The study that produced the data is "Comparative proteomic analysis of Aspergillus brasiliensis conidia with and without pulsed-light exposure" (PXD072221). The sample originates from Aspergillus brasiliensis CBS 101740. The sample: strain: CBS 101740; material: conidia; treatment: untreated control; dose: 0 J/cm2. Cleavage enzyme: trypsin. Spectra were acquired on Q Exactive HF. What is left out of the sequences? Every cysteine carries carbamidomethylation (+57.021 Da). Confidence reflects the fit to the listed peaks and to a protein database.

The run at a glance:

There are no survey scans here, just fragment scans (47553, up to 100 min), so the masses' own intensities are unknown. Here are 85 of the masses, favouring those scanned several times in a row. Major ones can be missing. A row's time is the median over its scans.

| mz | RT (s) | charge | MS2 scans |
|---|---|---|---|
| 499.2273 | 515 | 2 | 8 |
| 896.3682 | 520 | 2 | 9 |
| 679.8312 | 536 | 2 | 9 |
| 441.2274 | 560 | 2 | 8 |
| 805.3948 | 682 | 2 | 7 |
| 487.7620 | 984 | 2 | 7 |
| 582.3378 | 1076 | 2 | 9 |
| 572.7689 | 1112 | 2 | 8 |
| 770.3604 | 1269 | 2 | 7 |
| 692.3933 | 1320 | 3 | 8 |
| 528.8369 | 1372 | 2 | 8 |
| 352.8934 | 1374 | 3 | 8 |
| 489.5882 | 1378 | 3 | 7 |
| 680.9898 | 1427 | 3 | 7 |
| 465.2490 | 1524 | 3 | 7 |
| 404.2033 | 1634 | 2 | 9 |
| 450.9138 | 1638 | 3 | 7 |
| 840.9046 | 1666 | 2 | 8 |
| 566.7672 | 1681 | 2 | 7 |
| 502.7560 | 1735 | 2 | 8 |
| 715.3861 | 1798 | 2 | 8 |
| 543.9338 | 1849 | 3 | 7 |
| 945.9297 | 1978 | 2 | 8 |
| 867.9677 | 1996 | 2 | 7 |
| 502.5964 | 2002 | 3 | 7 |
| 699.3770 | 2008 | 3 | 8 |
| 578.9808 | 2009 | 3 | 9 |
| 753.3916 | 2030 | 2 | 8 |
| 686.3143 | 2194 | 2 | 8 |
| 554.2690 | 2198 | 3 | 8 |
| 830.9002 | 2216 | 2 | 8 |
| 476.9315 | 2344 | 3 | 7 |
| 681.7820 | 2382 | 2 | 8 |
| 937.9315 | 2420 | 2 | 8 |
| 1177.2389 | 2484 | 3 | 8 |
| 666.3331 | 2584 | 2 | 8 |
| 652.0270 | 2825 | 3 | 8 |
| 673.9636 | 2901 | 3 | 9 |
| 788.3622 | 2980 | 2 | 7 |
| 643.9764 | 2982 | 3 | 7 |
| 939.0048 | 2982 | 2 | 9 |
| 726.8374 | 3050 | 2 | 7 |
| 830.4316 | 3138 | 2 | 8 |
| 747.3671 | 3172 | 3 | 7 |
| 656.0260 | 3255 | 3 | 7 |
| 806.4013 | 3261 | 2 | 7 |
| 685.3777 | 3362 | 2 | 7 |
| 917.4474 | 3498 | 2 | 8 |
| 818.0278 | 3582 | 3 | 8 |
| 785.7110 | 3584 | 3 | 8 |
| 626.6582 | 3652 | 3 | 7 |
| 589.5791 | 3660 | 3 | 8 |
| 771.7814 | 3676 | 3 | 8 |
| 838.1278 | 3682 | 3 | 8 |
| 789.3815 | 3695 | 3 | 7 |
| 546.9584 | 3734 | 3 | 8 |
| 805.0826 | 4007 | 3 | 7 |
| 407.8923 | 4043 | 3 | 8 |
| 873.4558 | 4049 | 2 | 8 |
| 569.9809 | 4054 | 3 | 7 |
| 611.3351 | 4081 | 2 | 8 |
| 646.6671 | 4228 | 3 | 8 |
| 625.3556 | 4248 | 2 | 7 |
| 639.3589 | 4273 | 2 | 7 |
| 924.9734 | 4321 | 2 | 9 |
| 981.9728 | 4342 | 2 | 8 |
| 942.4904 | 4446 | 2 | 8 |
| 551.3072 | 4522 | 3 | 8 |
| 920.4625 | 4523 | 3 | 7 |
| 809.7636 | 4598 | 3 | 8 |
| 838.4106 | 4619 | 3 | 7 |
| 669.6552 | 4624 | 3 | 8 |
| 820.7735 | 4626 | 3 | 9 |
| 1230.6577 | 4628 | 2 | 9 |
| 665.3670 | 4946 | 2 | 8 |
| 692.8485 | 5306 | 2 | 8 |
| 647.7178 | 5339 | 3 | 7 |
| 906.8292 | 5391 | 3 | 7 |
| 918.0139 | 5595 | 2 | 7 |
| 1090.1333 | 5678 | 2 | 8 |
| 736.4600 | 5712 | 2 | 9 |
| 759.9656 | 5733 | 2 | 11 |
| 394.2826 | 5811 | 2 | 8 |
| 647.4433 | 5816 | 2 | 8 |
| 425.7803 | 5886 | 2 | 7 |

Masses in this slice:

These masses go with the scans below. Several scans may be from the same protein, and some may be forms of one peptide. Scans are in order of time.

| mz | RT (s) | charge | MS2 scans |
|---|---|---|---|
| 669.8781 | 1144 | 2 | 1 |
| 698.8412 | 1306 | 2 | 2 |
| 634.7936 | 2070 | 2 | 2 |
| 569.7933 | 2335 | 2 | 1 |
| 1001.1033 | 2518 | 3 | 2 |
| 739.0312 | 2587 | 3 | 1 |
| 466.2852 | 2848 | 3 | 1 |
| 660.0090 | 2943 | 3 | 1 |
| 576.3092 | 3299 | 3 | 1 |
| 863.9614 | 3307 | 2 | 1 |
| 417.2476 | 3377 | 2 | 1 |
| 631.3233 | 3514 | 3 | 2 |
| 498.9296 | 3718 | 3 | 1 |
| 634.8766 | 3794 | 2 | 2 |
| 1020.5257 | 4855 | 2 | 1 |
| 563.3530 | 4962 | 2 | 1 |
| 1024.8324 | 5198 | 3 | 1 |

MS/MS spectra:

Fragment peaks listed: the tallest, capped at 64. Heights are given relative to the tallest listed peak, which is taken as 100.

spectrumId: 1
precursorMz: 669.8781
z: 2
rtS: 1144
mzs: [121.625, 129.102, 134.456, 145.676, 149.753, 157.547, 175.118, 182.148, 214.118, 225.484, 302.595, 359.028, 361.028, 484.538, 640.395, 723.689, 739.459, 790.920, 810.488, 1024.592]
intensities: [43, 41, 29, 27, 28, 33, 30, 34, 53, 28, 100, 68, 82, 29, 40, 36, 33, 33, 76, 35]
Hits: {"SGGLDVAVVTHKR": "90%"}
Peak annotations: 175.12 (y1), 640.40 (y5), 739.46 (y6), 810.49 (y7), 1024.59 (y9)

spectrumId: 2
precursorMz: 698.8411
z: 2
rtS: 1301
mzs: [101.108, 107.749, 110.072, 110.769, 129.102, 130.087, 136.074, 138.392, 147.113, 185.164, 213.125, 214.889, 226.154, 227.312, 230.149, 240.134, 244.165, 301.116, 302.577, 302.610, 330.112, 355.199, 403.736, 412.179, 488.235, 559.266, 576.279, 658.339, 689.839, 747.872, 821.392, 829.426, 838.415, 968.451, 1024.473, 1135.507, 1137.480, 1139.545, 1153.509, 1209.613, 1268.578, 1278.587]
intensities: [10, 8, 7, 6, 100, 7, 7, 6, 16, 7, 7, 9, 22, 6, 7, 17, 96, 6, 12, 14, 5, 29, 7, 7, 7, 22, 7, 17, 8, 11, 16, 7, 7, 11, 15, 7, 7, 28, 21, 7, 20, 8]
Hits: {"KEGNFYVADEPK": "99%"}
Peak annotations: 101.11 (a1), 129.10 (y1-H2O), 130.09 (y1-NH3), 136.07 (Imm-Y), 147.11 (y1), 226.15 (y2-H2O), 230.15 (a2), 240.13 (b2-H2O), 244.17 (y2), 301.12 (int(EGN)), 355.20 (y3-H2O), 412.18 (b4-NH3), 488.24 (y4), 559.27 (y5), 576.28 (b5), 658.34 (y6), 689.84 (parent-H2O++), 821.39 (y7), 838.42 (b7), 1024.47 (b9), 1135.51 (b10-H2O), 1139.55 (y10), 1153.51 (b10), 1268.58 (y11)

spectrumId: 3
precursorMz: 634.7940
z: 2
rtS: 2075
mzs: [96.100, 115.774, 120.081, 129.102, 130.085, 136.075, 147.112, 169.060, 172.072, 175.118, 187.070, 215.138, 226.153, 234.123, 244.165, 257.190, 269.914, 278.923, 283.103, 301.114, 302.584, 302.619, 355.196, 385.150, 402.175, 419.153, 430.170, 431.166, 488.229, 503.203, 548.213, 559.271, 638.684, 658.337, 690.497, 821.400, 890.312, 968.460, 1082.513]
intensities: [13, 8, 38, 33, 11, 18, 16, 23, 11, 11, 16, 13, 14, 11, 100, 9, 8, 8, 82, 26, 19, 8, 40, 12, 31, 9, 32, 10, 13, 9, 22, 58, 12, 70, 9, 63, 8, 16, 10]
Compared with scan 2, this peptide measures about 128.09 Da lighter. Shared peaks include that scan's y1, y2, y4, y5, y6 and y7.
Hits: {"EGNFYVADEPK": "99%"}
Peak annotations: 120.08 (Imm-F), 129.10 (y1-H2O), 130.09 (y1-NH3), 136.08 (Imm-Y), 147.11 (y1), 169.06 (b2-H2O), 172.07 (int(GN)), 187.07 (b2), 226.15 (y2-H2O), 244.17 (y2), 283.10 (b3-H2O), 301.11 (b3), 355.20 (y3-H2O), 430.17 (b4-H2O), 488.23 (y4), 559.27 (y5), 658.34 (y6), 821.40 (y7), 968.46 (y8), 1082.51 (y9)

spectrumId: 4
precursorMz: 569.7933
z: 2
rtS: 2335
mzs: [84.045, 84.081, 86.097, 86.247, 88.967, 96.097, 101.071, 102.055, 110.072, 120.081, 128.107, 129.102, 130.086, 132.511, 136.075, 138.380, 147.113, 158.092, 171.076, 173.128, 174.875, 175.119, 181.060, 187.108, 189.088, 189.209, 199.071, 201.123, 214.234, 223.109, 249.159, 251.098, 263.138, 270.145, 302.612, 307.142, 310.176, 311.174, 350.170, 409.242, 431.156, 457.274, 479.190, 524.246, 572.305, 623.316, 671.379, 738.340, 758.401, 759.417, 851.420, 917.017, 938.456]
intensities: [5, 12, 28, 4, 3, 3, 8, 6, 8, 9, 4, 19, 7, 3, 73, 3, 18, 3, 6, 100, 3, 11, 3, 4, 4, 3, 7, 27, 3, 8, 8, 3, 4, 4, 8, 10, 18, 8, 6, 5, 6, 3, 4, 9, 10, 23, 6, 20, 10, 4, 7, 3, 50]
Hits: {"TVSIDVGYER": "99%"}
Peak annotations: 84.05 (Imm-E-H2O), 86.10 (Imm-L/I), 102.06 (Imm-E), 136.08 (Imm-Y), 158.09 (y1-NH3), 173.13 (a2), 175.12 (y1), 187.11 (int(VS)), 201.12 (b2), 270.15 (b3-H2O), 524.25 (y4), 623.32 (y5), 738.34 (y6), 851.42 (y7), 938.46 (y8)

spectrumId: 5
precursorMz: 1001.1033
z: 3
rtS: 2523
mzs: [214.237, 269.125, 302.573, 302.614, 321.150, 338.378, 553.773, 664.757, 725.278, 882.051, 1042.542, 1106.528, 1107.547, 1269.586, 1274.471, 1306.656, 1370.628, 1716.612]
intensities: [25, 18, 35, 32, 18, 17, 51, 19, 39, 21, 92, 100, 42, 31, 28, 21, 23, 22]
Hits: {"[+42.0106]-ADEHETFESADAGASATYPM[+15.9949]QCSALRK": "60%", "none of these": "40%"}
Peak annotations: 553.77 (y9++), 725.28 (b6), 882.05 (y24+++), 1042.54 (y9-CH4SO), 1106.53 (y9), 1269.59 (y10), 1274.47 (b11), 1306.66 (y11-CH4SO), 1370.63 (y11)

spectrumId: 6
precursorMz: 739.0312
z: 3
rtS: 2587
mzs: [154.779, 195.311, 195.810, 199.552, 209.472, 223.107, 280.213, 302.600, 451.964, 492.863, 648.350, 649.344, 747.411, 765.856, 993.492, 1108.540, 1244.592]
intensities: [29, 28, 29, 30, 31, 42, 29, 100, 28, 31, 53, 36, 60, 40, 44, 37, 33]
Hits: {"KLEDLSPSTHNMDVPNVYR": "60%", "none of these": "40%"}
Peak annotations: 648.35 (y5), 747.41 (y6), 993.49 (y8), 1244.59 (y10)

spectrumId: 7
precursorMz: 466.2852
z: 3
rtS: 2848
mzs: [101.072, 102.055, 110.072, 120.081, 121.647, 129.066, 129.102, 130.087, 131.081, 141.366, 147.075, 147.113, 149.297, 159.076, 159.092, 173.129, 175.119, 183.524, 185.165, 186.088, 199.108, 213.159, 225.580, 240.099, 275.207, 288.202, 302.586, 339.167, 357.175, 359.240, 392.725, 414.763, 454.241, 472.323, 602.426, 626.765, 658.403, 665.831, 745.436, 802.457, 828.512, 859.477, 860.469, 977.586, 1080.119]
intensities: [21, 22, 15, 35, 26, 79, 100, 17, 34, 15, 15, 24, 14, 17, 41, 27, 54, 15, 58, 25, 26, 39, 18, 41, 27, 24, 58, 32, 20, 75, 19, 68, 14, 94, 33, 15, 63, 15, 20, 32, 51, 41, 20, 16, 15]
Hits: {"EQVLVPETLLKK": "90%"}
Peak annotations: 101.07 (Imm-Q), 102.06 (a1), 129.10 (y1-H2O), 130.09 (y1-NH3), 147.11 (y1), 240.10 (b2-H2O), 275.21 (y2), 339.17 (b3-H2O), 357.18 (b3), 414.76 (y7++), 602.43 (y5), 828.51 (y7)

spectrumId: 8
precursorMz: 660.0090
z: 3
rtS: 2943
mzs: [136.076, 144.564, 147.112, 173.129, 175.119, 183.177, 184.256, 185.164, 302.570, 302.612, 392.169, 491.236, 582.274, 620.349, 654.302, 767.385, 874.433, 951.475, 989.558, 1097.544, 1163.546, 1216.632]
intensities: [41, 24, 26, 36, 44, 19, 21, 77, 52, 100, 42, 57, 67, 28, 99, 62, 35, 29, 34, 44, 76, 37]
Hits: {"SDSITEKPAPAILYVGCR picked at isotope +1": "90%"}
Peak annotations: 136.08 (Imm-Y), 175.12 (y1), 392.17 (y3), 491.24 (y4), 654.30 (y5), 767.39 (y6), 1097.54 (b11), 1216.63 (y11)

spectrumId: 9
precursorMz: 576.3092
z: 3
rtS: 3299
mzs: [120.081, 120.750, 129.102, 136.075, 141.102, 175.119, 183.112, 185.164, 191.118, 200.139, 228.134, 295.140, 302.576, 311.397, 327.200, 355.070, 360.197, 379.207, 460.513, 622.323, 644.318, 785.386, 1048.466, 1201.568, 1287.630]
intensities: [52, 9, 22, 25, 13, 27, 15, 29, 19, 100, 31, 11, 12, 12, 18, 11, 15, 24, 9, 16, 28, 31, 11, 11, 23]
Hits: {"NIVLSGGSTLYKDFGR": "90%"}
Peak annotations: 120.08 (Imm-F), 136.08 (Imm-Y), 175.12 (y1), 200.14 (a2), 228.13 (b2), 327.20 (b3), 379.21 (y3), 622.32 (y5), 644.32 (y12++), 785.39 (y6), 1287.63 (y12)

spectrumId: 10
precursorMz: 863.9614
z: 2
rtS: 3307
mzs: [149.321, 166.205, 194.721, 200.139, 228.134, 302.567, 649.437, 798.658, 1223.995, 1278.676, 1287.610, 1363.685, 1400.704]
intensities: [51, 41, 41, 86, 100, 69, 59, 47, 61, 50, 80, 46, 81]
Hits: {"NIVLSGGSTLYKDFGR": "60%", "none of these": "40%"}
Peak annotations: 200.14 (a2), 228.13 (b2), 1287.61 (y12), 1400.70 (y13)

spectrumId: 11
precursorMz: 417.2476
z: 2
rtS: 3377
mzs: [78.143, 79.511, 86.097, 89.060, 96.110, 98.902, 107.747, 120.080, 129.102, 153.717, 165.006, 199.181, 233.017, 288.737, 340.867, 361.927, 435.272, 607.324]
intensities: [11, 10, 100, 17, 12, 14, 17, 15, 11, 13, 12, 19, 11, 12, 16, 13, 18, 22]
Hits: {"LLGDFIR": "30%", "none of these": "70%"}
Peak annotations: 86.10 (Imm-L/I), 120.08 (Imm-F), 199.18 (a2), 435.27 (y3), 607.32 (y5)

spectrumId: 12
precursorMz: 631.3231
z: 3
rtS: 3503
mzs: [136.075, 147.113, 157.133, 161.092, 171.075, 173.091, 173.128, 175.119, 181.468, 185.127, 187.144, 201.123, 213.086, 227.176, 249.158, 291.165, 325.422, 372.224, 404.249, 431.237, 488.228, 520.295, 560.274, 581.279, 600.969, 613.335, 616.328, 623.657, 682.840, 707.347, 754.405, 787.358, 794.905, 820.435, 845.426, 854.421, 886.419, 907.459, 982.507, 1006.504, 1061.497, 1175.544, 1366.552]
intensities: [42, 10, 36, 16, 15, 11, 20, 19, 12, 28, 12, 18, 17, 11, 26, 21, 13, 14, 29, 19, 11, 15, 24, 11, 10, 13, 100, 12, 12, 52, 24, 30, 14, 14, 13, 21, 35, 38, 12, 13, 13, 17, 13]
Hits: {"IASDRDEVVSLFEQGAR": "99%"}
Peak annotations: 157.13 (a2), 175.12 (y1), 185.13 (b2), 431.24 (y4), 560.27 (y5), 707.35 (y6), 787.36 (b7), 820.44 (y7), 845.43 (y15-H2O++), 854.42 (y15++), 886.42 (b8), 907.46 (y8)

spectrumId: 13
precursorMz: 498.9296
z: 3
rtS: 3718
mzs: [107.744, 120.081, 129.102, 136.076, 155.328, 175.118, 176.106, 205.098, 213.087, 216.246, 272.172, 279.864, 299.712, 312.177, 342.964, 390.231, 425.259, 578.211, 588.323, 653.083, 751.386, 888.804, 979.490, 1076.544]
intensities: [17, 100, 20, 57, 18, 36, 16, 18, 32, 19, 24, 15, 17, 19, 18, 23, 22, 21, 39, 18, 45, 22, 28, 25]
Hits: {"LGFTPDLYYLHR": "99%"}
Peak annotations: 120.08 (Imm-F), 136.08 (Imm-Y), 175.12 (y1), 205.10 (int(GF)), 213.09 (int(PD)), 312.18 (y2), 425.26 (y3), 588.32 (y4), 751.39 (y5), 979.49 (y7), 1076.54 (y8)

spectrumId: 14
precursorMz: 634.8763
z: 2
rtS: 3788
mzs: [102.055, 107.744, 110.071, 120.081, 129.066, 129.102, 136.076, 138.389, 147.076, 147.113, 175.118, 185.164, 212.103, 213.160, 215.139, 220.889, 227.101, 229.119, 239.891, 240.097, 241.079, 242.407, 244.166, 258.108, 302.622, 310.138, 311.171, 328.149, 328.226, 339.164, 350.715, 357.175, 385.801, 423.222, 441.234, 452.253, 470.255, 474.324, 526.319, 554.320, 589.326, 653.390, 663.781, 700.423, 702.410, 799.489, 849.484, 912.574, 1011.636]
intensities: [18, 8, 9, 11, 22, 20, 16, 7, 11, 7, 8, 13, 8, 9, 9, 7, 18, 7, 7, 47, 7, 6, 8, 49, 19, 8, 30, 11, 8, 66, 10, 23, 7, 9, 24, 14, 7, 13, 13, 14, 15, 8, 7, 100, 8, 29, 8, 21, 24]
Compared with scan 7, the neutral mass is about 128.10 Da lighter. The peaks in common include that scan's b3 and y1. Moved by the same mass, divided by the ion's charge: scan 7's y5 to 474.32 (y4 here), y7 to 700.42 (y6 here), y7++ to 350.72 (y6++ here).
Hits: {"EQVLVPETLLK": "99%"}
Peak annotations: 102.06 (a1), 129.10 (y1-H2O), 147.11 (y1), 185.16 (int(VL-CO)), 213.16 (int(VL)), 215.14 (int(TL)), 227.10 (int(PE)), 240.10 (b2-H2O), 241.08 (b2-NH3), 258.11 (b2), 310.14 (int(PET-H2O)), 328.15 (int(PET)), 339.16 (b3-H2O), 350.72 (y6++), 357.18 (b3), 441.23 (int(PETL)), 452.25 (b4-H2O), 470.26 (b4), 474.32 (y4), 554.32 (int(PETLL)), 700.42 (y6), 799.49 (y7), 912.57 (y8), 1011.64 (y9)

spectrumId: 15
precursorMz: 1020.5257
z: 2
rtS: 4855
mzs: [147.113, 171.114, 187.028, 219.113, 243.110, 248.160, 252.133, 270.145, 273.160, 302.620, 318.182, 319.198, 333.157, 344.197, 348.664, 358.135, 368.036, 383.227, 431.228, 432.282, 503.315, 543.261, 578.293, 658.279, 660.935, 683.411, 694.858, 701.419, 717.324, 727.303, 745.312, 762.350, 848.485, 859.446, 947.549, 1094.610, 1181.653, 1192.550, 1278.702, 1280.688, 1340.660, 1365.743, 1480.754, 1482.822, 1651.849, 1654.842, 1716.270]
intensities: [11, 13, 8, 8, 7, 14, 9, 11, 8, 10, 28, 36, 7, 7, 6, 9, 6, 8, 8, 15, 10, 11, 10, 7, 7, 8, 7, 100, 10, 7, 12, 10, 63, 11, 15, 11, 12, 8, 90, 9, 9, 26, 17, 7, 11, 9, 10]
Hits: {"LGFAGNDSPSFVFPTAIATK": "99%"}
Peak annotations: 147.11 (y1), 171.11 (b2), 219.11 (int(FA)), 243.11 (int(AGN)), 248.16 (y2), 252.13 (int(PTA-H2O)), 270.15 (int(PTA)), 318.18 (b3), 319.20 (y3), 333.16 (int(GFAG)), 344.20 (int(VFP)), 358.14 (int(AGND)), 383.23 (int(PTAI)), 431.23 (int(PSFV)), 432.28 (y4), 503.32 (y5), 543.26 (b6-NH3), 658.28 (b7-NH3), 683.41 (y7-H2O), 701.42 (y7), 745.31 (b8-NH3), 762.35 (b8), 848.49 (y8), 947.55 (y9), 1094.61 (y10), 1181.65 (y11), 1192.55 (b12), 1278.70 (y12), 1365.74 (y13), 1480.75 (y14), 1651.85 (y16)

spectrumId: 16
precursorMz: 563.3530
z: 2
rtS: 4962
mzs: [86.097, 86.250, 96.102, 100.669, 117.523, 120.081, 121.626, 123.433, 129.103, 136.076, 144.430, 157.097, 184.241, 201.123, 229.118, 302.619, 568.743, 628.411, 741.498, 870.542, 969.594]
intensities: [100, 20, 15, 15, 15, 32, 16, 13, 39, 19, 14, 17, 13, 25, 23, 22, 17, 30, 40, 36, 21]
Hits: {"GVVELLNLIR": "90%"}
Peak annotations: 86.10 (Imm-L/I), 129.10 (a2), 157.10 (b2), 201.12 (int(VE-CO)), 229.12 (int(VE)), 628.41 (y5), 741.50 (y6), 870.54 (y7), 969.59 (y8)

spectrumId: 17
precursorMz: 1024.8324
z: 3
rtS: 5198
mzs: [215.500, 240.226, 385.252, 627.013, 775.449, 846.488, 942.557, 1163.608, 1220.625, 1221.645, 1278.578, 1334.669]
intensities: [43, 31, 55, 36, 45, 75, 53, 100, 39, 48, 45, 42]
Hits: {"GTEDLDFFIGDEALAAANGPGYAINYPIR picked at isotope +2": "60%", "none of these": "40%"}
Peak annotations: 385.25 (y3), 775.45 (y6), 846.49 (y7), 1163.61 (y10), 1220.63 (y11), 1334.67 (y12)

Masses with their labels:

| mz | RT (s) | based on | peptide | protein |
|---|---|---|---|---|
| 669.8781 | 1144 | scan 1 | SGGLDVAVVTHKR | Actin (A0A1L9UFP9) |
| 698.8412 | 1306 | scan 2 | KEGNFYVADEPK | Ribosomal protein L30 ferredoxin-like fold domain-containing protein (A0A1L9UYV3) |
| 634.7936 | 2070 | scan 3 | EGNFYVADEPK | Ribosomal protein L30 ferredoxin-like fold domain-containing protein (A0A1L9UYV3) |
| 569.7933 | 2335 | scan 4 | TVSIDVGYER | Actin (A0A1L9UFP9) |
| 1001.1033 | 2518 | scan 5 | [+42.0106]-ADEHETFESADAGASATYPM[+15.9949]QCSALRK (uncertain) | Eukaryotic translation initiation factor 5A (A0A1L9UUD4), if the peptide is right |
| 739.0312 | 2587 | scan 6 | KLEDLSPSTHNMDVPNVYR (uncertain) | Eukaryotic translation initiation factor 5A (A0A1L9UUD4), if the peptide is right |
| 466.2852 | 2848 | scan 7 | EQVLVPETLLKK | Ribosomal protein L30 ferredoxin-like fold domain-containing protein (A0A1L9UYV3) |
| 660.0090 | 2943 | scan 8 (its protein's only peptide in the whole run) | SDSITEKPAPAILYVGCR picked at isotope +1 | Bifunctional cytochrome P450/NADPH--P450 reductase (A0A1L9UK10) (rests on one peptide) |
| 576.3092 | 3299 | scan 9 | NIVLSGGSTLYKDFGR | Actin (A0A1L9UFP9) |
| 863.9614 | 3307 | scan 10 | NIVLSGGSTLYKDFGR (uncertain) | Actin (A0A1L9UFP9), if the peptide is right |
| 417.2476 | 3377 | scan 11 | LLGDFIR (only a guess) | NADP-dependent oxidoreductase domain-containing protein (A0A1L9UA97), if the peptide is right |
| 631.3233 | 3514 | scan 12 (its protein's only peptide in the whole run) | IASDRDEVVSLFEQGAR | Bifunctional cytochrome P450/NADPH--P450 reductase (A0A1L9UK10) (rests on one peptide) |
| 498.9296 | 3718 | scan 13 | LGFTPDLYYLHR | NADP-dependent oxidoreductase domain-containing protein (A0A1L9UA97) |
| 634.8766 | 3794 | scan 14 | EQVLVPETLLK | Ribosomal protein L30 ferredoxin-like fold domain-containing protein (A0A1L9UYV3) |
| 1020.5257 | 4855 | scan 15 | LGFAGNDSPSFVFPTAIATK | Actin (A0A1L9UFP9) |
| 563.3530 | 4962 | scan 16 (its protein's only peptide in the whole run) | GVVELLNLIR | Exocyst complex component SEC5 (A0A1L9UPR7) (rests on one peptide) |
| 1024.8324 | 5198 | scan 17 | GTEDLDFFIGDEALAAANGPGYAINYPIR picked at isotope +2 (uncertain) | Actin (A0A1L9UFP9), if the peptide is right |

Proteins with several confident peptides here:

- Scans 1, 4, 9 and 15: 4 peptides of Actin (ASPBRDRAFT_44667, A0A1L9UFP9). These scans cover residues 19-38, 286-295, 338-353 and 379-391 of its 439 residues. Scans 10 and 17 may belong here too.
- Scans 2, 3, 7 and 14: 4 peptides of Ribosomal protein L30 ferredoxin-like fold domain-containing protein (ASPBRDRAFT_24561, A0A1L9UYV3). These scans cover residues 12-23 and 79-90 of its 251 residues.
- Scans 8 and 12: 2 peptides of Bifunctional cytochrome P450/NADPH--P450 reductase (ASPBRDRAFT_43434, A0A1L9UK10). These scans cover residues 960-977 and 1020-1036 of its 1104 residues.